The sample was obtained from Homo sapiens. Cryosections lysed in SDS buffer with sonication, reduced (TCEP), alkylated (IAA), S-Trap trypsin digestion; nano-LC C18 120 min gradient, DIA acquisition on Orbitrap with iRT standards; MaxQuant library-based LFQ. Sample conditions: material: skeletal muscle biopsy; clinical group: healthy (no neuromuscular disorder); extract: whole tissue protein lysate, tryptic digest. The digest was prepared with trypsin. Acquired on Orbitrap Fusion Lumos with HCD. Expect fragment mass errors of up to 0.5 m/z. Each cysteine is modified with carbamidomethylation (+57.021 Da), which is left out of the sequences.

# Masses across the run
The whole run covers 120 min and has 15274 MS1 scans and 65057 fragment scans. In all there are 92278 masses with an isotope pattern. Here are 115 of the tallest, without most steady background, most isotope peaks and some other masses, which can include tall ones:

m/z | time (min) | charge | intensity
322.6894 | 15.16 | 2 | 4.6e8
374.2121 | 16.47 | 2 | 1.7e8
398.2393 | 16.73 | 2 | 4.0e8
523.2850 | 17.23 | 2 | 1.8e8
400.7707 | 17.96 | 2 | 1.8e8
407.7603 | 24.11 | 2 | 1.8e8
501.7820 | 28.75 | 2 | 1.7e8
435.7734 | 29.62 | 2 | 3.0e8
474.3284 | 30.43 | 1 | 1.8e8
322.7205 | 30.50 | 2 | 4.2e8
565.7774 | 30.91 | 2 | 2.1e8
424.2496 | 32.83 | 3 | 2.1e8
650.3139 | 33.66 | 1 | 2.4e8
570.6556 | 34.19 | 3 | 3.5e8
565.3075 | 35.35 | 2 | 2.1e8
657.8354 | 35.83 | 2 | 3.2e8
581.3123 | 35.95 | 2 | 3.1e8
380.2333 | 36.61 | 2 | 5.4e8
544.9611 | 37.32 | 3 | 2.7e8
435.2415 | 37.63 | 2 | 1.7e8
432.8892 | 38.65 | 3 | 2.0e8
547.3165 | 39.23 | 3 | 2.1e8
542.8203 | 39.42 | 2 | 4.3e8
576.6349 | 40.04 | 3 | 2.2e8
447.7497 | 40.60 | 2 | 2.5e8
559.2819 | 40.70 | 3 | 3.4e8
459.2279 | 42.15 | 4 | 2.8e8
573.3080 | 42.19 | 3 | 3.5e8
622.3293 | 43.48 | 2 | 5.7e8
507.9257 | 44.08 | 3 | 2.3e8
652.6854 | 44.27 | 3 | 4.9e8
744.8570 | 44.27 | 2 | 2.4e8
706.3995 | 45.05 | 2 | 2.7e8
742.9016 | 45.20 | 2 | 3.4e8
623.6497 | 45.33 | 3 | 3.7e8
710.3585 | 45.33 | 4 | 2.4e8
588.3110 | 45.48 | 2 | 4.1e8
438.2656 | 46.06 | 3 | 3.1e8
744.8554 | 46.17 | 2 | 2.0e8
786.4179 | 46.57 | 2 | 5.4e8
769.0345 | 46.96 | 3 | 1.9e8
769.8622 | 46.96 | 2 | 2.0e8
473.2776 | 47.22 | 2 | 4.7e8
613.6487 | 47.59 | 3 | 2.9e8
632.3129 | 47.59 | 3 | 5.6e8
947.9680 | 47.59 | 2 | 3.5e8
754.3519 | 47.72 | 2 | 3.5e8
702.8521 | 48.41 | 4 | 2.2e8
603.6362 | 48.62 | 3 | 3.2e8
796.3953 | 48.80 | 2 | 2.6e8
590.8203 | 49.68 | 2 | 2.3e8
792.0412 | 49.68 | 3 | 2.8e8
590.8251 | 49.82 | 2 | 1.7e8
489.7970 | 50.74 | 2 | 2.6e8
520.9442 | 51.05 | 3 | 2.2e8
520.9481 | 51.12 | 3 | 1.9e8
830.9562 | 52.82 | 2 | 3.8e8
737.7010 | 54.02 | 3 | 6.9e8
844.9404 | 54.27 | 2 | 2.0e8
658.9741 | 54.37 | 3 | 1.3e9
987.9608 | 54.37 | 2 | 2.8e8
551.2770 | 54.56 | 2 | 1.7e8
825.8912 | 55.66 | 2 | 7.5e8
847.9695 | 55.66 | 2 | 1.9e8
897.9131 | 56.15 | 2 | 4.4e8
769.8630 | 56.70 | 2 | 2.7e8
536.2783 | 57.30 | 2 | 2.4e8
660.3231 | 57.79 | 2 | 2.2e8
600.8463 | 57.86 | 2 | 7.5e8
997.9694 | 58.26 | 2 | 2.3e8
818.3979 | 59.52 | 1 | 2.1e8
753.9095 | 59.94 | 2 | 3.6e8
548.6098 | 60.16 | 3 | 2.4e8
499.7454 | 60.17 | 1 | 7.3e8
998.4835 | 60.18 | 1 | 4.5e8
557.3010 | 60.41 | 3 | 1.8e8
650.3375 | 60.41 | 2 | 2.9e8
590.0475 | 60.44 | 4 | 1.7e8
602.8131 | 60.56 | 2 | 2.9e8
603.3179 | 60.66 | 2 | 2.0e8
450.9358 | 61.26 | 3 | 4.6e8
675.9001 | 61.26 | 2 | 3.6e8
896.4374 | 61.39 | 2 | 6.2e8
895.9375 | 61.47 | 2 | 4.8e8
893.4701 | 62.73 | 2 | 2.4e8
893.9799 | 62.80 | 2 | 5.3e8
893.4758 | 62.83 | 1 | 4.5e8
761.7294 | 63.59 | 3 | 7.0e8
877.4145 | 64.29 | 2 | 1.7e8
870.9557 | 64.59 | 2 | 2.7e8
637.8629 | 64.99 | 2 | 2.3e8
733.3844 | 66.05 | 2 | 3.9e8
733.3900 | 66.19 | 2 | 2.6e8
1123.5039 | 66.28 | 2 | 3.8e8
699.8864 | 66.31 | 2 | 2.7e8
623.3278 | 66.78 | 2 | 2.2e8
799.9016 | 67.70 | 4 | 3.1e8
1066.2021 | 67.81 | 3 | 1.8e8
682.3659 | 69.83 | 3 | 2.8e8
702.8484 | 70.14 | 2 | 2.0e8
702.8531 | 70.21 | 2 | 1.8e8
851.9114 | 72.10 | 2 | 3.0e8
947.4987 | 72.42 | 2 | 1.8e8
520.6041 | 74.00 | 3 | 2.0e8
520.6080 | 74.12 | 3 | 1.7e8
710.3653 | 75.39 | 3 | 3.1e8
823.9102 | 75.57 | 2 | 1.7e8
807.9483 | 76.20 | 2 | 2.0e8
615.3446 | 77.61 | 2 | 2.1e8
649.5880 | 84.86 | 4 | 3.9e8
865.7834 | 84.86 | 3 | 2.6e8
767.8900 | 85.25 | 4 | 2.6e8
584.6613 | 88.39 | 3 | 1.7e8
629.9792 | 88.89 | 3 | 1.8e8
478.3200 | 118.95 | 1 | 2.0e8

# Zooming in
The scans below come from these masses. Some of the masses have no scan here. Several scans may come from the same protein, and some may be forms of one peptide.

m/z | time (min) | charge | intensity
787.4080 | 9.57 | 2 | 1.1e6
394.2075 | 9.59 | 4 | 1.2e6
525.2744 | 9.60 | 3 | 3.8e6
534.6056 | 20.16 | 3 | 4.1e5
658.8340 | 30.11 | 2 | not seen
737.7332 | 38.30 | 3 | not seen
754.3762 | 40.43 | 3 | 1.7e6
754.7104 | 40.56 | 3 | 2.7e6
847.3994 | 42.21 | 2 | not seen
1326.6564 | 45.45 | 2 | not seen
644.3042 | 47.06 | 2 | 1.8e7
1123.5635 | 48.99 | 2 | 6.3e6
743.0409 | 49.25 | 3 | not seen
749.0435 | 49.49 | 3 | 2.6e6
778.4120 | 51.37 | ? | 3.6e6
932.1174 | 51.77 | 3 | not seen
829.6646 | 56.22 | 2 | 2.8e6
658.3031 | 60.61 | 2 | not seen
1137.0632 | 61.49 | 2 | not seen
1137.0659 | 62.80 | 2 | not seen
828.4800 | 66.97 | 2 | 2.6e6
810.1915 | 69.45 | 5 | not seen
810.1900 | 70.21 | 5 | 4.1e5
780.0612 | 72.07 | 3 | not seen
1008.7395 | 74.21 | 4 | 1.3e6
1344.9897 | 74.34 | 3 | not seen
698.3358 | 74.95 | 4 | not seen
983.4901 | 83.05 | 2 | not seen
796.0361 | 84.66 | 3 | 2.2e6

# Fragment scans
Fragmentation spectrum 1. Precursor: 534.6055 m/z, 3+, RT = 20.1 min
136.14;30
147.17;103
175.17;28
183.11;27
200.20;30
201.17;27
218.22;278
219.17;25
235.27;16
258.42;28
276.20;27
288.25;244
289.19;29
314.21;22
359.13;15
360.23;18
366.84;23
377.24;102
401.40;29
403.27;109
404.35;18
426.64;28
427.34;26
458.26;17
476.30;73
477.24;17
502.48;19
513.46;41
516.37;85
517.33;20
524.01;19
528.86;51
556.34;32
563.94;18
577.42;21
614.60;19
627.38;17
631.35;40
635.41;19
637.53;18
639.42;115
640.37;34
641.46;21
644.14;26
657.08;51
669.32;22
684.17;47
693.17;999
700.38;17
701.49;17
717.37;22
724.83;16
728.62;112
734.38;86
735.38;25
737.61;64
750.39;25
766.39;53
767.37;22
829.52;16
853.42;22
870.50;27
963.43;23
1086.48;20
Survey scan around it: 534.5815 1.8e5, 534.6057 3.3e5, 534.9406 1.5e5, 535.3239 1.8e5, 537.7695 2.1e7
Best candidate: (fo)-ERIEAQNRPFDAK [0.65]; or something else [0.35]
Protein: Myosin-2 (MYH2, Q9UKX2), if the peptide is right
Interpreted peaks:
y1	147.17
y2-H2O	200.20
y2	218.22
b2	314.21
b3	427.34
b8(2+)	513.46
b4	556.34
y5	577.42
b11(2+)	693.17
b12(2+)	728.62

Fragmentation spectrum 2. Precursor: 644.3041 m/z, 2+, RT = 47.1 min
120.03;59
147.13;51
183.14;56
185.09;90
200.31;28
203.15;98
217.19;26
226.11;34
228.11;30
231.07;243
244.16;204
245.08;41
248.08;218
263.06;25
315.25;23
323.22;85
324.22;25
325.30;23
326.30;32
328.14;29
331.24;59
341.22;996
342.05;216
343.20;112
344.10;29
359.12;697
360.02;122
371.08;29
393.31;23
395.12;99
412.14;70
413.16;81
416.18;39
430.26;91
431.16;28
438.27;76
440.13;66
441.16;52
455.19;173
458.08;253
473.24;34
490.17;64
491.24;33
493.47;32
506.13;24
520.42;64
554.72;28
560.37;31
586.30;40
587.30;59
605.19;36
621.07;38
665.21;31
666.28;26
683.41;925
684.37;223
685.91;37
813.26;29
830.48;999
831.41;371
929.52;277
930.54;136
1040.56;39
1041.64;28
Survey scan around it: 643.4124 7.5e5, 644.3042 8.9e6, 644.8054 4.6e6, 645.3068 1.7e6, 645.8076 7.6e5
Best candidate: DDQVFPMNPPK [0.99]
Protein: Myosin-2 (MYH2, Q9UKX2) (or a close relative)
Interpreted peaks:
imm F	120.03
y1	147.13
a2	203.15
y2-H2O	226.11
b2	231.07
y2	244.16
y3-H2O	323.22
a3	331.24
y3	341.22
b3	359.12
b3 13C	360.02
a4	430.26
y4-NH3	438.27
b4-H2O	440.13
y4	455.19
b4	458.08
y5	586.30
b5-H2O	587.30
b5	605.19
y6	683.41
y6 13C	684.37
y7	830.48
y7 13C	831.41
y8	929.52
y8 13C	930.54
y9-NH3	1040.56
y9-NH3 13C	1041.64

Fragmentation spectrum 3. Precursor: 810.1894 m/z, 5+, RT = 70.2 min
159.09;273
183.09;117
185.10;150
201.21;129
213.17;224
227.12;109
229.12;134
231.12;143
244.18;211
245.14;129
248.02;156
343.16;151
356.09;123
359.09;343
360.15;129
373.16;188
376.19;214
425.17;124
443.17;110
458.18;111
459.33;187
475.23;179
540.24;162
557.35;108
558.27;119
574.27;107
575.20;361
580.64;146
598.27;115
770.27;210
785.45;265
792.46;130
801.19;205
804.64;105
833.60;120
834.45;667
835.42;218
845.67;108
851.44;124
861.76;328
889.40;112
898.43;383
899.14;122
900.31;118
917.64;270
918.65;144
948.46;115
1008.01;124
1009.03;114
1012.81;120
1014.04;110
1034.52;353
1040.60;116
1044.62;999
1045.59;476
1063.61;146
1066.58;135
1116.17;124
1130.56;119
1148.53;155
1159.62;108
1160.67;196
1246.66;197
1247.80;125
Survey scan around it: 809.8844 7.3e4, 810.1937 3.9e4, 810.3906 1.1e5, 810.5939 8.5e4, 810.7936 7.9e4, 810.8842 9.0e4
Best candidate: DDQVFPMNPPKYDKIEDM(ox)AMMTHLHEPAVLYNLK [0.30]; or DDQVFPM(ox)NPPKYDKIEDMAMMTHLHEPAVLYNLK [0.25]; or DDQVFPMNPPKYDKIEDMAM(ox)MTHLHEPAVLYNLK [0.15]; or DDQVFPMNPPKYDKIEDMAMM(ox)THLHEPAVLYNLK [0.15]
Protein: Myosin-2 (MYH2, Q9UKX2) (or a close relative)
Interpreted peaks (best match):
b2-H2O	213.17
b2	231.12
b3	359.09
b4	458.18
y8(2+)	459.33
b7 or y14(2+)	833.60
y21(3+)	834.45
y15(2+)	899.14
y8	917.64
y8 13C	918.65
y17(2+) or b17-H2O(2+)	1008.01
y26(3+)	1034.52
b9	1044.62
b9 13C	1045.59
y28(3+)	1116.17
y29(3+)	1148.53

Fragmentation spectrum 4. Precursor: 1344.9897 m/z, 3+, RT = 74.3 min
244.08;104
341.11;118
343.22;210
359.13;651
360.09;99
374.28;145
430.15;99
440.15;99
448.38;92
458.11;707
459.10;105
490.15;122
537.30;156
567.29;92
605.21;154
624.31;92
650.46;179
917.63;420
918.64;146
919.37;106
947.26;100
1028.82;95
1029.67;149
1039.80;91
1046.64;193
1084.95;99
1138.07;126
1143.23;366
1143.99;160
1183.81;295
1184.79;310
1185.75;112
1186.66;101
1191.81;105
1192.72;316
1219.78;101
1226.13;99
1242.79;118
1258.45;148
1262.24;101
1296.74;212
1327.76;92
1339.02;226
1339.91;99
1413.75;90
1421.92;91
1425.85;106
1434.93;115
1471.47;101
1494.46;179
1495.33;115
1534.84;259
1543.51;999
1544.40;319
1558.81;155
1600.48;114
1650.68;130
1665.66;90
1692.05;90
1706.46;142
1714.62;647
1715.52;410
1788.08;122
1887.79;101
Best candidate: DDQVFPMNPPKYDKIEDMAMMTHLHEPAVLYNLK picked at isotope +2 [0.65]; or DDQVFPMN(deam)PPKYDKIEDMAMMTHLHEPAVLYNLK picked at isotope +1 [0.25]
Protein: Myosin-2 (MYH2, Q9UKX2) (or a close relative)
Interpreted peaks (best match):
b3-H2O	341.11
b3	359.13
b3 13C	360.09
y3	374.28
a4	430.15
b4-H2O	440.15
b4	458.11
b4 13C	459.10
y4	537.30
b5	605.21
y5	650.46
y8	917.63
y8 13C	918.64
a8	919.37
b8	947.26
y9	1046.64
y29(3+)	1143.23
b20(2+) or y10	1183.81
y21(2+)	1242.79
y11	1296.74
y25(2+)	1494.46
y13	1534.84
y28(2+)	1665.66

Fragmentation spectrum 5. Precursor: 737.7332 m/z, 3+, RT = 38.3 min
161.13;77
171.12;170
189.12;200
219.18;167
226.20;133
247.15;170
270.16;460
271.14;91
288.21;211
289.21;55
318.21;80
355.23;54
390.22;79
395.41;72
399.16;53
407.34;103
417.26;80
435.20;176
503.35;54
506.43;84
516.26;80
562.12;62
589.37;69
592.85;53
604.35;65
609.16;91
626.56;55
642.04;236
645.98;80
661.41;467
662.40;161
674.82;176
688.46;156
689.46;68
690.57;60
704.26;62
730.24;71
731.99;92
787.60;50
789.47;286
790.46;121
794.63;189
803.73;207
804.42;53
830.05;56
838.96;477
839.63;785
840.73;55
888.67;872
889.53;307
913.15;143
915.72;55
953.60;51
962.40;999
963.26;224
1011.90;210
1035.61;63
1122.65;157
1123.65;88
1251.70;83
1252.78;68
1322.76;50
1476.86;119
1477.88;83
Best candidate: TSVFVAEPKESFVKGTIQSR picked at isotope +1 [0.99]
Protein: Myosin-2 (MYH2, Q9UKX2)
Interpreted peaks:
a2	161.13
b2-H2O	171.12
b2	189.12
b3-H2O	270.16
b3	288.21
y3	390.22
y7(2+)	395.41
a4 or b8-H2O(2+)	407.34
b4-H2O	417.26
b4	435.20
y4	503.35
b5-H2O	516.26
y10(2+)	562.12
y16(3+)	592.85
y5	604.35
y11(2+)	626.56
y17(3+)	642.04
y6	661.41
y6 13C	662.40
y18(3+)	674.82
y7	789.47
y7 13C	790.46
y14-H2O(2+)	794.63
y14(2+)	803.73
b15(2+)	804.42
y15-H2O(2+)	830.05
y15(2+)	838.96
y16(2+) or y8	888.67
y17(2+)	962.40
y18(2+)	1011.90
y9	1035.61
y10	1122.65
y10 13C	1123.65
y11	1251.70
y11 13C	1252.78
b12	1322.76
y13	1476.86
y13 13C	1477.88

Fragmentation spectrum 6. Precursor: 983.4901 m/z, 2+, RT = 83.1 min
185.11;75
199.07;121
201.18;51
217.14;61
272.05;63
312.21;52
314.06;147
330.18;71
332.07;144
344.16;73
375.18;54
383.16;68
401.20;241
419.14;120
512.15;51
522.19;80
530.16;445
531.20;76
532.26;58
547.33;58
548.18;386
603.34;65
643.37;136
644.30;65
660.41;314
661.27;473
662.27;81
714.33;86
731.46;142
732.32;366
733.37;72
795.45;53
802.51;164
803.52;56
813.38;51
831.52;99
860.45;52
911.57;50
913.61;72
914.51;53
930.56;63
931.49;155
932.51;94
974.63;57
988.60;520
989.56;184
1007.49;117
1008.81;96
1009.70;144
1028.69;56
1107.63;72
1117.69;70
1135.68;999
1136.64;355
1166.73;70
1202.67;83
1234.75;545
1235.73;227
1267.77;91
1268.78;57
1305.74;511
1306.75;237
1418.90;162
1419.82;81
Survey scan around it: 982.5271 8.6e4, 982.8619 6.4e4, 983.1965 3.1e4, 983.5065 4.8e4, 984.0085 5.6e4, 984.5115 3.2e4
Best candidate: (ac)-SSDSELAVFGEAAPFLRK [0.90]
Protein: Myosin-2 (MYH2, Q9UKX2)
Interpreted peaks:
b2-H2O	199.07
b2	217.14
b3-H2O	314.06
b3	332.07
b4-H2O	401.20
b4	419.14
b5-H2O	530.16
b5	548.18
y5-NH3 or b6-H2O	643.37
y5	660.41
b6	661.27
b6 13C	662.27
b7-H2O	714.33
y6	731.46
b7	732.32
b7 13C	733.37
y7	802.51
b8-H2O	813.38
b8	831.52
y8-H2O	913.61
y8	931.49
y8 13C	932.51
precursor-H2O(2+)	974.63
y9	988.60
y9 13C	989.56
a10	1007.49
y10-H2O	1117.69
y10	1135.68
y10 13C	1136.64
y11	1234.75
y11 13C	1235.73
y12	1305.74
y12 13C	1306.75
y13	1418.90
y13 13C	1419.82

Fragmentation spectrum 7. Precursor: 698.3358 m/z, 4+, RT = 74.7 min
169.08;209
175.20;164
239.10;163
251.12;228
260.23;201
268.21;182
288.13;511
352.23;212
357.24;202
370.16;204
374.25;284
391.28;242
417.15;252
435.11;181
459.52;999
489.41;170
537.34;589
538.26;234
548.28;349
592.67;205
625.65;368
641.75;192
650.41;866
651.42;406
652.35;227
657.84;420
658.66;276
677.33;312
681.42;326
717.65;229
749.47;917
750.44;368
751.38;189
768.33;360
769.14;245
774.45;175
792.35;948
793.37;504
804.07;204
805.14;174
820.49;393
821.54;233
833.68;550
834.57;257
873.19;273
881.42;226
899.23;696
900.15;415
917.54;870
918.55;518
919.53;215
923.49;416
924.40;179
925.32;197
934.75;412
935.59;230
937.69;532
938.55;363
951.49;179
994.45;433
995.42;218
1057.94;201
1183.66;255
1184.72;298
Best candidate: (fo)-YDKIEDMAMMTHLHEPAVLYNLK [0.55]; or something else [0.45]
Protein: Myosin-2 (MYH2, Q9UKX2) (or a close relative), if the peptide is right
Interpreted peaks:
y2	260.23
y3-NH3	357.24
y3	374.25
b3-H2O	417.15
b3	435.11
y8(2+)	459.52
y4	537.34
y4 13C	538.26
b4	548.28
b15(3+)	625.65
y5	650.41
y5 13C	651.42
b16(3+)	657.84
b5	677.33
b17(3+)	681.42
y12(2+)	717.65
y6	749.47
y6 13C	750.44
y13(2+)	768.33
b6	792.35
b6 13C	793.37
y7	820.49
y7 13C	821.54
y14(2+)	833.68
b14(2+)	873.19
y15(2+)	899.23
y8	917.54
y8 13C	918.55
b7	923.49
b7 13C	924.40
y16(2+)	934.75
b15(2+)	937.69
b8	994.45
b8 13C	995.42
y18(2+)	1057.94
y10	1183.66

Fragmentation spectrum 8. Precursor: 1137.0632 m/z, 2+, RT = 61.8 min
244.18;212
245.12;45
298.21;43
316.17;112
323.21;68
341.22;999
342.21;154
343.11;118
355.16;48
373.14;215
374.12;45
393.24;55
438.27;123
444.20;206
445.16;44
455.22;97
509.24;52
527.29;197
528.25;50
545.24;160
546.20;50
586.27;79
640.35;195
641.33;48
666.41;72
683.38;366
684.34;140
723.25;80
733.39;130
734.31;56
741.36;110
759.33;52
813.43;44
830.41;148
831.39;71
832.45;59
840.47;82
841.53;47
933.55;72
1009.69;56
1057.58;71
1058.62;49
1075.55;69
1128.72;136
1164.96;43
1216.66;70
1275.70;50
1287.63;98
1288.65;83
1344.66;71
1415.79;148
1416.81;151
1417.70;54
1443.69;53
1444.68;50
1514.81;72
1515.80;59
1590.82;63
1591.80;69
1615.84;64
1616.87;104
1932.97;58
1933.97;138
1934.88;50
Compared with scan 2, this peptide measures about 985.52 Da heavier. Recurring here: scan 2's y2, y3, y4, y5, y6 and y7. Moved by the same mass: that scan's b2 to 1216.66 (b12 here), b3 to 1344.66 (b13 here), b4 to 1443.69 (b14 here), b5 to 1590.82 (b15 here).
Best candidate: (fo)-TEGGATLTVKDDQVFPMNPPK [0.75]; or T(fo)EGGATLTVKDDQVFPMNPPK [0.05]; or something else [0.20]
Protein: Myosin-2 (MYH2, Q9UKX2), if the peptide is right
Interpreted peaks (best match):
y2	244.18
b3-H2O	298.21
b3	316.17
y3-H2O	323.21
y3	341.22
b4-H2O	355.16
b4	373.14
b4 13C	374.12
y4-NH3	438.27
b5	444.20
b5 13C	445.16
y4	455.22
b6-H2O	527.29
b6	545.24
b6 13C	546.20
y5	586.27
b7-H2O	640.35
y6-NH3	666.41
y6	683.38
y6 13C	684.34
b8-H2O	741.36
b8	759.33
y7-NH3	813.43
y7	830.41
y7 13C	831.39
b9-H2O	840.47
b9-H2O 13C	841.53
y9	1057.58
y9 13C	1058.62
b12	1216.66
y11	1287.63
y11 13C	1288.65
b13	1344.66
y12	1415.79
y12 13C	1416.81
b14	1443.69
b14 13C	1444.68
y13	1514.81
y13 13C	1515.80
b15	1590.82
b15 13C	1591.80
y14	1615.84
b18	1932.97

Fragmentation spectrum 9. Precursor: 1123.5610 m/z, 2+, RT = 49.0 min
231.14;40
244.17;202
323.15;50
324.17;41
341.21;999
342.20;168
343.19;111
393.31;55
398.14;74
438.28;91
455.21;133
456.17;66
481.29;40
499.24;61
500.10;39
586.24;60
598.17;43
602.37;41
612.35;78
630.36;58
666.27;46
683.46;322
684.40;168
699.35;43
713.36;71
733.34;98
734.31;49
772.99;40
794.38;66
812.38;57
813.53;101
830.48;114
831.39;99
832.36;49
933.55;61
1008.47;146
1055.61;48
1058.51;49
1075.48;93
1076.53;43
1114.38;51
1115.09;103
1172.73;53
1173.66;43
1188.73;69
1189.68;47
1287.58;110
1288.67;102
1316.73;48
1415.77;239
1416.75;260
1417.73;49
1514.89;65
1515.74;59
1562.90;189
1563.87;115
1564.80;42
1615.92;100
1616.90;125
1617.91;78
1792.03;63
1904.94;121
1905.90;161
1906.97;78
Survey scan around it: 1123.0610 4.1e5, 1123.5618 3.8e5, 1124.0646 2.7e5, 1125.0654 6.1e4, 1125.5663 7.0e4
Best candidate: TEGGATLTVKDDQVFPMN(deam)PPK [0.75]; or something else [0.25]
Protein: Myosin-2 (MYH2, Q9UKX2), if the peptide is right
Interpreted peaks:
b2	231.14
y2	244.17
y3	341.21
b5-H2O	398.14
y4-H2O	438.28
b6-H2O	499.24
a7	602.37
b7-H2O	612.35
b7	630.36
y6	684.40
b8-H2O	713.36
b9-H2O	812.38
y7-H2O	813.53
b9	830.48
y19(2+)	1008.47
b11-H2O	1055.61
y9	1058.51
b12	1188.73
b12 13C	1189.68
y11	1288.67
b13	1316.73
b14	1415.77
y12	1416.75
y12 13C	1417.73
b15	1562.90
b15 13C	1563.87
y14	1616.90
y14 13C	1617.91
b18	1905.90
b18 13C	1906.97

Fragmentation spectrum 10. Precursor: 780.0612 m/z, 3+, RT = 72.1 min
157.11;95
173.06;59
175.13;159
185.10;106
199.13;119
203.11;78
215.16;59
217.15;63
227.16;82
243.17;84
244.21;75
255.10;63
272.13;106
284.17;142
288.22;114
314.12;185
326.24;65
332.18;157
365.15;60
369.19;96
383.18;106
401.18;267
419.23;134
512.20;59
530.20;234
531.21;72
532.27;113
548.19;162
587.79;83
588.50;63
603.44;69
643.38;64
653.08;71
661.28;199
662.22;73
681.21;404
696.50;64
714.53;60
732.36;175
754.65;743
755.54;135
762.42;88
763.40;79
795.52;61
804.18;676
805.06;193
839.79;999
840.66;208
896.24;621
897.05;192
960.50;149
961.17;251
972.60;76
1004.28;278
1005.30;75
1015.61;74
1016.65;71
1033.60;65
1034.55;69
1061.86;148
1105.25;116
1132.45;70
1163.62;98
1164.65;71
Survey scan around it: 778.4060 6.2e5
Compared with scan 6, this peptide measures about 372.20 Da heavier. The peaks in common include scan 6's b2, b3, b4, b5, b6 and b7.
Best candidate: (ac)-SSDSELAVFGEAAPFLRKSER [0.99]
Protein: Myosin-2 (MYH2, Q9UKX2)
Interpreted peaks:
y1-H2O	157.11
y1	175.13
b2-H2O	199.13
b2	217.15
b3-H2O	314.12
b3	332.18
b4-H2O	401.18
b4	419.23
b5-H2O	530.20
b5-H2O 13C	531.21
b5	548.19
y10(2+)	587.79
b6	661.28
b6 13C	662.22
y12(2+)	681.21
b7	732.36
y13(2+)	754.65
y14(2+)	804.18
y15(2+)	839.79
y16(2+)	896.24
y17(2+) or b9-H2O	960.50
y18(2+)	1004.28
y8-NH3	1015.61
y19(2+)	1061.86
y20(2+)	1105.25

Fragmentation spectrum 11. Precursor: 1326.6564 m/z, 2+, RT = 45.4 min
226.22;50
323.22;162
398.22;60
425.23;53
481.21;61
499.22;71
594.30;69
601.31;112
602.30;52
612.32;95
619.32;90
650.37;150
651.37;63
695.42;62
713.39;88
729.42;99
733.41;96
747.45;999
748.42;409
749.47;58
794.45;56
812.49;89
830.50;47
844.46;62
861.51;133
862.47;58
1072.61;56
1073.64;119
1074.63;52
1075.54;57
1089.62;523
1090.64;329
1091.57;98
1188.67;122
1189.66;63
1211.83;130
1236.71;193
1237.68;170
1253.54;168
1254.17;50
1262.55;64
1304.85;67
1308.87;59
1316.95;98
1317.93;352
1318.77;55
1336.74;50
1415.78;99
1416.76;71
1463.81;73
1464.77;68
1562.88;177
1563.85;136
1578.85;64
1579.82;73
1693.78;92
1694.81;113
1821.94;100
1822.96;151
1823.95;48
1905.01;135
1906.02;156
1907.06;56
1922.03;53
Best candidate: TEGGATLTVKDDQVFPMN(deam)PPKYDK [0.75]; or TEGGATLTVKDDQ(deam)VFPMNPPKYDK [0.10]; or TEGGATLTVKDDQVFPMNPPKYDK picked at isotope +1 [0.05]
Protein: Myosin-2 (MYH2, Q9UKX2)
Interpreted peaks (best match):
b5-H2O	398.22
y3	425.23
b6-H2O	499.22
b7-H2O	612.32
y5	650.37
y5 13C	651.37
b8-H2O	713.39
y6-H2O	729.42
y6	747.45
y6 13C	748.42
b9-H2O	812.49
b9	830.50
y7-H2O	844.46
y7	862.47
y9-H2O	1072.61
b11	1073.64
b11 13C	1074.63
y9	1090.64
y9 13C	1091.57
b12	1188.67
b12 13C	1189.66
y22(2+)	1211.83
y10	1237.68
precursor-H2O(2+)	1317.93
y11	1336.74
b14	1415.78
b14 13C	1416.76
b15	1562.88
b15 13C	1563.85
y13	1579.82
y14	1694.81
y15	1822.96
y15 13C	1823.95
y16-NH3	1905.01
b18	1906.02
b18 13C	1907.06
y16	1922.03

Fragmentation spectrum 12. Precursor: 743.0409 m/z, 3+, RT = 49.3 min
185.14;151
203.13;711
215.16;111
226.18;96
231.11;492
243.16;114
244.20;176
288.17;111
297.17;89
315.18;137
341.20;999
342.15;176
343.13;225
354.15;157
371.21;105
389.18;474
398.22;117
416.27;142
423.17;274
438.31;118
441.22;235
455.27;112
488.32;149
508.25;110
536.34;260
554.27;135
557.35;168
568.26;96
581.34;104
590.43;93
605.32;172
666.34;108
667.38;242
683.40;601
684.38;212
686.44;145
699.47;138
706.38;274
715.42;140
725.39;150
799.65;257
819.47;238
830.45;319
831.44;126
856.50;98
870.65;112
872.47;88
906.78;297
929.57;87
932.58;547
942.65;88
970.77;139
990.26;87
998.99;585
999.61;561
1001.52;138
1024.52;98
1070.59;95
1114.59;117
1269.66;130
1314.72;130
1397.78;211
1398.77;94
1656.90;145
Best candidate: TEGGATLTVKD(-h2o)DQVFPMNPPK [0.40]; or TEGGATLTVKDD(-h2o)QVFPMNPPK [0.40]; or something else [0.20]
Protein: Myosin-2 (MYH2, Q9UKX2)
Interpreted peaks (best match):
a2	203.13
y2-H2O	226.18
b2	231.11
y2	244.20
b3	288.17
y3	341.20
b5-H2O	398.22
b5	416.27
y4-NH3	438.31
y4	455.27
y5-H2O	568.26
y6-NH3 or y19(3+)	666.34
y6	683.40
y6 13C	684.38
y12(2+) or b14(2+)	699.47
y14(2+)	799.65
y7 or b9	830.45
y16(2+)	906.78
y8	929.57
y18(2+)	970.77
y19-H2O(2+)	990.26
y19(2+)	998.99
y11	1269.66
y12 or b14	1397.78

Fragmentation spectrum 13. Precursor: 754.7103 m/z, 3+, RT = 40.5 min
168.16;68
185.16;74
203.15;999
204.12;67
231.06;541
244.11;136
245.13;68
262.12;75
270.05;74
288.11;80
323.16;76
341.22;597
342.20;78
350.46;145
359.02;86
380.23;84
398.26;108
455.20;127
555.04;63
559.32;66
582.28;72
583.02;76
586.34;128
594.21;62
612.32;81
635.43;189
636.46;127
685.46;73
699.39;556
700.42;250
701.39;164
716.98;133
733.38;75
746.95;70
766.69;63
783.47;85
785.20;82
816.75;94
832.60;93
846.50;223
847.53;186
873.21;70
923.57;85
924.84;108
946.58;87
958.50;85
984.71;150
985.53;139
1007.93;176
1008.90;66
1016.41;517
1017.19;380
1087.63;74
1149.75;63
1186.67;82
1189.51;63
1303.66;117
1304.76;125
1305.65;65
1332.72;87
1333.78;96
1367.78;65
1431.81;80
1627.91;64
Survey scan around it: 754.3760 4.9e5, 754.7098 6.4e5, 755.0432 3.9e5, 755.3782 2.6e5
Best candidate: TEGGATLTVKDDQVFPM(ox)NPPK picked at isotope +1 [0.50]; or TEGGATLTVKDDQ(deam)VFPM(ox)NPPK [0.30]; or something else [0.20]
Protein: Myosin-2 (MYH2, Q9UKX2), if the peptide is right
Interpreted peaks (best match):
a2	203.15
b2	231.06
y2	244.11
b3-H2O	270.05
b3	288.11
y3-H2O	323.16
y3	341.22
y6(2+)	350.46
b5-H2O	398.26
y4	455.20
b7-H2O	612.32
y6	699.39
y6 13C	700.42
y14(2+)	816.75
y7	846.50
y15(2+)	873.21
y16(2+)	923.57
b10	958.50
y19(2+)	1016.41
y11	1303.66
y12	1431.81

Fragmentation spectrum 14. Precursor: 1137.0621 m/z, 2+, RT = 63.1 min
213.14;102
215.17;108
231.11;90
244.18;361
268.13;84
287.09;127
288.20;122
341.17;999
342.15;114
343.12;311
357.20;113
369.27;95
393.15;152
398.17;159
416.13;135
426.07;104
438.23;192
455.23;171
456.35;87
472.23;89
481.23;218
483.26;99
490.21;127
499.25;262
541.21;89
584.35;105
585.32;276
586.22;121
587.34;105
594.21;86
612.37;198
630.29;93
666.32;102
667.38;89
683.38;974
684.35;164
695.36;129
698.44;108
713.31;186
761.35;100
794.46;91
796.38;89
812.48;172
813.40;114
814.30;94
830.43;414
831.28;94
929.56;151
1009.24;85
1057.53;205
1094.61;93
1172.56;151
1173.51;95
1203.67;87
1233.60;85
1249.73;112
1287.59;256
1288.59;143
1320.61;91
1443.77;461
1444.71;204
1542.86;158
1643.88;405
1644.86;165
Against scan 2, this peptide measures about 985.52 Da heavier. Recurring here: that scan's y2, y3, y4, y6 and y8.
Best candidate: TEGGATLTVK(fo)DDQVFPMNPPK [0.90]
Protein: Myosin-2 (MYH2, Q9UKX2)
Interpreted peaks:
b2-H2O	213.14
b2	231.11
y2	244.18
y3	341.17
b5-H2O	398.17
b5	416.13
y4-NH3	438.23
y4	455.23
b6-H2O	499.25
b7-H2O	612.37
b7	630.29
y6-NH3	666.32
y6	683.38
y6 13C	684.35
b8-H2O	713.31
b9-H2O or y7-H2O	812.48
y7 or b9	830.43
y8	929.56
y9	1057.53
y10	1172.56
y10 13C	1173.51
y11	1287.59
y11 13C	1288.59
y12	1443.77
y12 13C	1444.71
y13	1542.86
y14	1643.88
y14 13C	1644.86

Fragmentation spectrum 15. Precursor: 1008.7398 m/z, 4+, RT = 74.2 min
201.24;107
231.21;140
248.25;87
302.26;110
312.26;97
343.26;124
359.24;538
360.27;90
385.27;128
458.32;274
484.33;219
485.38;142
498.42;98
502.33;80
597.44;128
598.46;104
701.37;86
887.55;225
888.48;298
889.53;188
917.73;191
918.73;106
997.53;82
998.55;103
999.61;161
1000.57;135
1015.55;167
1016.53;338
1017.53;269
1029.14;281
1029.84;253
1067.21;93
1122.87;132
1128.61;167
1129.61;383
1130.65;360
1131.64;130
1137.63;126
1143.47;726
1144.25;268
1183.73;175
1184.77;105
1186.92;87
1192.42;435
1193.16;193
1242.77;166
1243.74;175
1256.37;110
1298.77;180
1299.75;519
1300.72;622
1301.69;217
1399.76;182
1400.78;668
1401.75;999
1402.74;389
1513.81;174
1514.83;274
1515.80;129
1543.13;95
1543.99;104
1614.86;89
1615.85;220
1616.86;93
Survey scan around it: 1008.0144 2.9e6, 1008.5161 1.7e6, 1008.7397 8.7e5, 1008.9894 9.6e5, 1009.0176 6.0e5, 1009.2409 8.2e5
Best candidate: DDQVFPMNPPKYDKIEDMAMMTHLHEPAVLYNLK picked at isotope +1 [0.35]; or something else [0.65]
Protein: Myosin-2 (MYH2, Q9UKX2) (or a close relative), if the peptide is right
Interpreted peaks:
b2	231.21
b3	359.24
b3 13C	360.27
b4	458.32
y8	917.73
y8 13C	918.73
a9 or b17(2+)	1016.53
y26(3+)	1029.14
y27(3+)	1067.21
y10 or b20(2+)	1183.73
y30(3+)	1192.42
y21(2+)	1242.77
b22(2+)	1299.75
y26(2+)	1543.13

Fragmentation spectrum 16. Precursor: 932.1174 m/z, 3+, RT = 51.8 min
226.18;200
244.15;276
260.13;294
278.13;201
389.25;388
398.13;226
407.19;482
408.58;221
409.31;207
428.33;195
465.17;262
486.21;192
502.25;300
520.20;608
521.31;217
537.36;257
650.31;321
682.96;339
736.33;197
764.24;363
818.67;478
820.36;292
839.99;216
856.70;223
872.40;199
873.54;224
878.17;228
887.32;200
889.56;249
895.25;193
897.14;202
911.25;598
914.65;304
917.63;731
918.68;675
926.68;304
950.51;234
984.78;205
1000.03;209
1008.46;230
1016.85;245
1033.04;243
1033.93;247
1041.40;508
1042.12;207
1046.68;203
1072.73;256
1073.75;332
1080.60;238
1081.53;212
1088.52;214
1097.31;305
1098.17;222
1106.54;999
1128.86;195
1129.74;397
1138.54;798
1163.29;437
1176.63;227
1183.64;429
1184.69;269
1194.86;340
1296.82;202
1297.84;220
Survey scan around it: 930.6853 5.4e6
Best candidate: YDKIEDMAM(ox)M(ox)THLHEPAVLYNLK [0.85]; or YDKIEDM(ox)AM(ox)MTHLHEPAVLYNLK [0.10]; or YDKIEDM(ox)AMM(ox)THLHEPAVLYNLK [0.05]
Protein: Myosin-2 (MYH2, Q9UKX2) (or a close relative)
Interpreted peaks (best match):
y2	260.13
b3	407.19
b4-H2O	502.25
b4	520.20
b4 13C	521.31
y4	537.36
y5	650.31
b17(3+)	682.96
a6	736.33
b6	764.24
y7	820.36
b7	895.25
y15(2+)	914.65
y8	917.63
y16(2+)	950.51
y18(2+)	1073.75
b19(2+)	1129.74
y10	1183.64
y10 13C	1184.69
y20(2+)	1194.86

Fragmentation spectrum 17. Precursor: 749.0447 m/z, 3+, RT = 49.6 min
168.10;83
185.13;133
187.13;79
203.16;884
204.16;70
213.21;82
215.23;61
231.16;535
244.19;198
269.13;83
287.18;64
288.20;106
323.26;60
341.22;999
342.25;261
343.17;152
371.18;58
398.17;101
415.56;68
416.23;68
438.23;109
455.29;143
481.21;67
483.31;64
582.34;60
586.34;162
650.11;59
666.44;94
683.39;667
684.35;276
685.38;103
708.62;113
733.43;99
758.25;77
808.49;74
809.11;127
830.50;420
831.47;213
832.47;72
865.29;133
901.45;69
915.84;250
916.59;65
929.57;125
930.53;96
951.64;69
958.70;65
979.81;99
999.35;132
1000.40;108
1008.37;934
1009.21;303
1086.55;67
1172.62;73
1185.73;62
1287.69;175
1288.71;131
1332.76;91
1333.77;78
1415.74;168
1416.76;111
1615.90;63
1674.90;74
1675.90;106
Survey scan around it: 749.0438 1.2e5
Compared with scan 14, the neutral mass is about 28.00 Da lighter. Recurring here: that scan's b5, y2, y3, y4, y6, y8, y10 and y11. Shifted by that mass: scan 14's y14 to 1615.90.
Best candidate: TEGGATLTVKDDQVFPMNPPK [0.99]
Protein: Myosin-2 (MYH2, Q9UKX2)
Interpreted peaks:
a2	203.16
b2-H2O	213.21
b2	231.16
y2	244.19
b3	288.20
y3-H2O	323.26
y3	341.22
b5-H2O	398.17
b5	416.23
y4-NH3	438.23
y4	455.29
y5	586.34
y6-NH3 or y19-H2O(3+)	666.44
y6	683.39
y6 13C	684.35
y12(2+) or b14(2+)	708.62
y13(2+)	758.25
y14(2+)	808.49
y7 or b9	830.50
y15(2+)	865.29
y16(2+)	915.84
y8	929.57
b10	958.70
y18(2+)	979.81
y19(2+)	1008.37
y10	1172.62
y11	1287.69
y11 13C	1288.71
y12 or b14	1415.74
y14	1615.90

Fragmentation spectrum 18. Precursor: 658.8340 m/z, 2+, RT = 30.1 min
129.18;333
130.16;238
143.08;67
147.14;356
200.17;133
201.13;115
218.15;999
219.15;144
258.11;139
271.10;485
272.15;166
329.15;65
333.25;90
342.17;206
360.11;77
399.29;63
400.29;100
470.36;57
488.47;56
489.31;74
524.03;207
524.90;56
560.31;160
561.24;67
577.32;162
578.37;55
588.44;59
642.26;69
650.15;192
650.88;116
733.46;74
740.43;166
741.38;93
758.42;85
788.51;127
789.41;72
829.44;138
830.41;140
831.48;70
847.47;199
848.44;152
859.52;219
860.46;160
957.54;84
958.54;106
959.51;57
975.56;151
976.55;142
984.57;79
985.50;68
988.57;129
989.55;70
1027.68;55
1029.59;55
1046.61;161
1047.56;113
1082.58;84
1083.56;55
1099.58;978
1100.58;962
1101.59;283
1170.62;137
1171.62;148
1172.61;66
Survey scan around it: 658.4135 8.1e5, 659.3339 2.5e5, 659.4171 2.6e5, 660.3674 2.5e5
Best candidate: (fo)-IEAQNRPFDAK [0.90]
Protein: Myosin-2 (MYH2, Q9UKX2)
Interpreted peaks:
y1-H2O	129.18
y1	147.14
y2-H2O	200.17
y2	218.15
b2	271.10
y3	333.25
b3	342.17
b4	470.36
y8(2+)	488.47
y9(2+)	524.03
y5-NH3	560.31
y5-NH3 13C	561.24
y5	577.32
y5 13C	578.37
y10(2+)	588.44
precursor-H2O(2+)	650.15
y6	733.46
b6	740.43
b6 13C	741.38
y7-H2O	829.44
y7-NH3	830.41
y7-NH3 13C	831.48
y7	847.47
y8-H2O	957.54
y8-NH3	958.54
y8-NH3 13C	959.51
y8	975.56
b8	984.57
y9-NH3	1029.59
y9	1046.61
y9 13C	1047.56
b9-NH3	1082.58
b9-NH3 13C	1083.56
b9	1099.58
b10	1170.62

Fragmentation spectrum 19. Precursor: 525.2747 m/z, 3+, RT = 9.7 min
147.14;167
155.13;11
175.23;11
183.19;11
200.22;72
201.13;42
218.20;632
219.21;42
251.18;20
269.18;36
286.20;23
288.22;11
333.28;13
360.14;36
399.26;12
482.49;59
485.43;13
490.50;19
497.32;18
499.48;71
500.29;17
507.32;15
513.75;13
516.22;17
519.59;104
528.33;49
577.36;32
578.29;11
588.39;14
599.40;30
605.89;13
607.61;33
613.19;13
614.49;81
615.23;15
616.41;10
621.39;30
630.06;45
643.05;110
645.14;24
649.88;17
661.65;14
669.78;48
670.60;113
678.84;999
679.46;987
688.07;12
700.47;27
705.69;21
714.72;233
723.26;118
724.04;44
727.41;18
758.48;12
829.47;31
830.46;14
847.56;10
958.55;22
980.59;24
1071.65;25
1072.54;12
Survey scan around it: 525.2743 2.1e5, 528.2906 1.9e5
Relative to scan 18, this peptide measures about 257.15 Da heavier. Shared peaks include that scan's y1, y2 and y5. Moved by the same mass: scan 18's b2 to 528.33 (b4 here), b3 to 599.40 (b5 here).
Best candidate: ERIEAQNRPFDAK [0.99]
Protein: Myosin-2 (MYH2, Q9UKX2)
Interpreted peaks:
y1	147.14
y2	218.20
b2-NH3	269.18
b2	286.20
y12(3+)	482.49
b8(2+)	499.48
precursor-H2O(3+)	519.59
b4	528.33
y5	577.36
y5 13C	578.29
b5	599.40
b10(2+)	621.39
y11(2+)	645.14
b11(2+)	678.84
b12(2+)	714.72
y12(2+)	723.26
y7-H2O	829.47
y7-H2O 13C	830.46
y8-NH3	958.55
b8-NH3	980.59

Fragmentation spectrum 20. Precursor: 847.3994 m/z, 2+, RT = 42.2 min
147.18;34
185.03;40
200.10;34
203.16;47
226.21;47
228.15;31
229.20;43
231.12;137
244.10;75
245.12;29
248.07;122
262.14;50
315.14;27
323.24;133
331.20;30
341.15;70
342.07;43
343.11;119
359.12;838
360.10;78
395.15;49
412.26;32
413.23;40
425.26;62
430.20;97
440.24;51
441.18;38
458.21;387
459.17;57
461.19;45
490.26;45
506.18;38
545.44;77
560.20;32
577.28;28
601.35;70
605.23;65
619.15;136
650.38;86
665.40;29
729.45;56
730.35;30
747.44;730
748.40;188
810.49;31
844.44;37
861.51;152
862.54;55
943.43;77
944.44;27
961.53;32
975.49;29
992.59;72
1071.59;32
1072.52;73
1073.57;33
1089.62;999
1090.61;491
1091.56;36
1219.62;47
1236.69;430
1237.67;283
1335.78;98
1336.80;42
Compared with scan 2, this peptide measures about 406.19 Da heavier. Shared peaks include that scan's b2, b3, b4, b5 and y1. Shifted by that mass: that scan's y2 to 650.38 (y5 here), y3 to 747.44 (y6 here), y4 to 861.51 (y7 here), y5 to 992.59 (y8 here), y6 to 1089.62 (y9 here).
Best candidate: DDQVFPMNPPKYDK [0.99]
Protein: Myosin-2 (MYH2, Q9UKX2) (or a close relative)
Interpreted peaks:
y1	147.18
a2	203.16
b2	231.12
y2-H2O	244.10
y2	262.14
a3	331.20
b3-H2O	341.15
b3	359.12
b3 13C	360.10
y3	425.26
a4	430.20
b4-H2O	440.24
b4	458.21
b4 13C	459.17
y9(2+)	545.44
a5	577.28
b5	605.23
y10(2+)	619.15
y5	650.38
y6-H2O	729.45
y6	747.44
y6 13C	748.40
y7-NH3	844.44
y7	861.51
y7 13C	862.54
y8-NH3	975.49
y8	992.59
y9-H2O	1071.59
y9-NH3	1072.52
y9-NH3 13C	1073.57
y9	1089.62
y9 13C	1090.61
y10-NH3	1219.62
y10	1236.69
y10 13C	1237.67
y11	1335.78
y11 13C	1336.80

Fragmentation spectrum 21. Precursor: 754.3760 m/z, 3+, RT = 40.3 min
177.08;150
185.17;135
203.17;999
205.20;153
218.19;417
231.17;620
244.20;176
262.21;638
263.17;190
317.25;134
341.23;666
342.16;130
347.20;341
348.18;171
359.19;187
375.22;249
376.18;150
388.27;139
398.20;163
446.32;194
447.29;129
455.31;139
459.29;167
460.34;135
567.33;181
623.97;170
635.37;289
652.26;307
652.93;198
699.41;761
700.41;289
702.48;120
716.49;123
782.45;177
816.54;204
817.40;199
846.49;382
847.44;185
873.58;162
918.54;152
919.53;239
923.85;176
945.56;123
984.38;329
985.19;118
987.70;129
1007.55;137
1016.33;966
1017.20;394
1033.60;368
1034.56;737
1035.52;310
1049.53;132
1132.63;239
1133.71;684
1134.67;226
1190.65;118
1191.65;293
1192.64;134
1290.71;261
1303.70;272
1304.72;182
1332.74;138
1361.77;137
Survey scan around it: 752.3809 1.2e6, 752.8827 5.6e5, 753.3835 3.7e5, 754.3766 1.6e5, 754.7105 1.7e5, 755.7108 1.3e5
Against scan 17, this peptide measures about 15.99 Da heavier. The peaks in common include that scan's b2, y2, y3 and y4. Shifted by that mass, divided by the ion's charge: scan 17's y6 to 699.41, y8 to 945.56, y11 to 1303.70, y14(2+) to 816.54, y16(2+) to 923.85.
Best candidate: TEGGATLTVKDDQVFPM(ox)NPPK [0.70]; or TEAGATVTVKDDQVFPM(ox)NPPK [0.30]
Protein: Myosin-2 (MYH2, Q9UKX2), if the peptide is right
Interpreted peaks (best match):
a2	203.17
b2	231.17
y2	244.20
a4	317.25
y3	341.23
a5	388.27
b5-H2O	398.20
y4	455.31
y11(2+)	652.26
y6	699.41
y6 13C	700.41
y12(2+)	716.49
y14(2+)	816.54
y7	846.49
y7 13C	847.44
y16(2+)	923.85
y8	945.56
y18(2+)	987.70
y19(2+)	1016.33
y11	1303.70
y11 13C	1304.72

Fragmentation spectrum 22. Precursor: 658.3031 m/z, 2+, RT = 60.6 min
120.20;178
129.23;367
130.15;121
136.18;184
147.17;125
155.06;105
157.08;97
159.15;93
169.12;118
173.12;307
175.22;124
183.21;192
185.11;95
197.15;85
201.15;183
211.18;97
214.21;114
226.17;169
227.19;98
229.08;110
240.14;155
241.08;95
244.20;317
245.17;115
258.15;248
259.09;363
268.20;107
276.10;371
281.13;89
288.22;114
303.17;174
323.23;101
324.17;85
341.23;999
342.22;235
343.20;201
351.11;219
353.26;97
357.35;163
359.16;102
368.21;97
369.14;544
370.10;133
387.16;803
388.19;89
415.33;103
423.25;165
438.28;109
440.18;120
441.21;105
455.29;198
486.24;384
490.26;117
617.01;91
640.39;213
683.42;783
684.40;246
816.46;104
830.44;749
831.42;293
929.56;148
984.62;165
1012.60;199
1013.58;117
Compared with scan 2, this peptide measures about 28.00 Da heavier. Shared peaks include that scan's y1, y2, y3, y4, y6, y7 and y8. Moved by the same mass: scan 2's b2 to 259.09, b3 to 387.16, b4 to 486.24.
Best candidate: (fo)-DDQVFPMNPPK [0.80]; or something else [0.20]
Protein: Myosin-2 (MYH2, Q9UKX2) (or a close relative), if the peptide is right
Interpreted peaks:
imm F	120.20
y1-H2O	129.23
y1	147.17
y2-H2O	226.17
y2	244.20
b2	259.09
y3-H2O	323.23
y3	341.23
a3	359.16
b3-H2O	369.14
b3	387.16
b3 13C	388.19
y4-NH3	438.28
y4	455.29
b4	486.24
y6	683.42
y6 13C	684.40
y7	830.44
y7 13C	831.42
y8	929.56

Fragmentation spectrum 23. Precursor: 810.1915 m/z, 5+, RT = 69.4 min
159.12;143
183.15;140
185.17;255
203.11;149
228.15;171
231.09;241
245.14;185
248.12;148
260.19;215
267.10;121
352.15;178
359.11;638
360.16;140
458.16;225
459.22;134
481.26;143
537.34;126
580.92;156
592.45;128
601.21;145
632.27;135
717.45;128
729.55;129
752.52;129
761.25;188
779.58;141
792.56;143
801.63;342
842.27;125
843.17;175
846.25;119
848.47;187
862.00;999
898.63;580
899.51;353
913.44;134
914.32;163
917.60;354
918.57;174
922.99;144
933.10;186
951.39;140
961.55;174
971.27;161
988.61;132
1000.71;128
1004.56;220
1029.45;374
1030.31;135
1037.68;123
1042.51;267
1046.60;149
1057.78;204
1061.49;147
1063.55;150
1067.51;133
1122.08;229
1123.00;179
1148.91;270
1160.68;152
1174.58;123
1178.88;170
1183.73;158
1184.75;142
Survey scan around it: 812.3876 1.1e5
Against scan 16, the neutral mass is about 1252.59 Da heavier. Recurring here: that scan's y2, y4, y8 and y10.
Best candidate: DDQVFPM(ox)NPPKYDKIEDMAMMTHLHEPAVLYNLK [0.85]; or something else [0.15]
Protein: Myosin-2 (MYH2, Q9UKX2) (or a close relative)
Interpreted peaks:
a2	203.11
b2	231.09
y2	260.19
b3	359.11
b3 13C	360.16
b4	458.16
y4	537.34
y10(2+)	592.45
y12(2+)	717.45
y8	917.60
y8 13C	918.57
y9	1046.60
y18(2+)	1057.78
y19(2+)	1122.08
y20(2+)	1178.88
y10	1183.73
y10 13C	1184.75

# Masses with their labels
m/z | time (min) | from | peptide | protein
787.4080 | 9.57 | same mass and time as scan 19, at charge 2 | ERIEAQNRPFDAK | MYH2
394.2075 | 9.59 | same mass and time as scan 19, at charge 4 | ERIEAQNRPFDAK | MYH2
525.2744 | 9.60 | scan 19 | ERIEAQNRPFDAK | MYH2
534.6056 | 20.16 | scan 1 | (fo)-ERIEAQNRPFDAK (uncertain) | MYH2, if the peptide is right
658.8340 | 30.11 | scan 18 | (fo)-IEAQNRPFDAK | MYH2
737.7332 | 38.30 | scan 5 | TSVFVAEPKESFVKGTIQSR picked at isotope +1 | MYH2
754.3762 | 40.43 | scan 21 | TEGGATLTVKDDQVFPM(ox)NPPK (uncertain) | MYH2, if the peptide is right
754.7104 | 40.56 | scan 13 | TEGGATLTVKDDQVFPM(ox)NPPK picked at isotope +1 (only a guess) | MYH2, if the peptide is right
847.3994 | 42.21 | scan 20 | DDQVFPMNPPKYDK | MYH2 (or a close relative)
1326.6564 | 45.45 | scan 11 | TEGGATLTVKDDQVFPMN(deam)PPKYDK (uncertain) | MYH2
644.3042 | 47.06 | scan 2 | DDQVFPMNPPK | MYH2 (or a close relative)
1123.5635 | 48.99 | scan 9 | TEGGATLTVKDDQVFPMN(deam)PPK (uncertain) | MYH2, if the peptide is right
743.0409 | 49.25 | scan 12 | TEGGATLTVKD(-h2o)DQVFPMNPPK (site uncertain) | MYH2
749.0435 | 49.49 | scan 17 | TEGGATLTVKDDQVFPMNPPK | MYH2
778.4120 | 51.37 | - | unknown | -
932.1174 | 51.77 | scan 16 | YDKIEDMAM(ox)M(ox)THLHEPAVLYNLK (site uncertain) | MYH2 (or a close relative)
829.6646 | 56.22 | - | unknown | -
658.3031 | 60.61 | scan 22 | (fo)-DDQVFPMNPPK (uncertain) | MYH2 (or a close relative), if the peptide is right
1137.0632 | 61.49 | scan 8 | (fo)-TEGGATLTVKDDQVFPMNPPK (uncertain) | MYH2, if the peptide is right
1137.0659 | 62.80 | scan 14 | TEGGATLTVK(fo)DDQVFPMNPPK | MYH2
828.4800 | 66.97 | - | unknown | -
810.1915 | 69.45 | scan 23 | DDQVFPM(ox)NPPKYDKIEDMAMMTHLHEPAVLYNLK | MYH2 (or a close relative)
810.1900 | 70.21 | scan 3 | DDQVFPMNPPKYDKIEDM(ox)AMMTHLHEPAVLYNLK (site uncertain) | MYH2 (or a close relative)
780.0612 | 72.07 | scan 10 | (ac)-SSDSELAVFGEAAPFLRKSER | MYH2
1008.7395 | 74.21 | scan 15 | DDQVFPMNPPKYDKIEDMAMMTHLHEPAVLYNLK picked at isotope +1 (only a guess) | MYH2 (or a close relative), if the peptide is right
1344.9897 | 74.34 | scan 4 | DDQVFPMNPPKYDKIEDMAMMTHLHEPAVLYNLK picked at isotope +2 (uncertain) | MYH2 (or a close relative)
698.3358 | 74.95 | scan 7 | (fo)-YDKIEDMAMMTHLHEPAVLYNLK (uncertain) | MYH2 (or a close relative), if the peptide is right
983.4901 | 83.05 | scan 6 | (ac)-SSDSELAVFGEAAPFLRK | MYH2
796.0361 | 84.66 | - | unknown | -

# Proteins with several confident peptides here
- Scans 2, 3, 4, 5, 6, 10, 11, 12, 14, 16, 17, 18, 19, 20 and 23: 11 peptides of Myosin-2 (MYH2, Q9UKX2). These scans cover residues 2-55 and 64-107 of its 1941 residues. 4 of the peptides could also come from a close relative. Scans 1, 7, 8, 9, 13, 15, 21 and 22 may belong here too.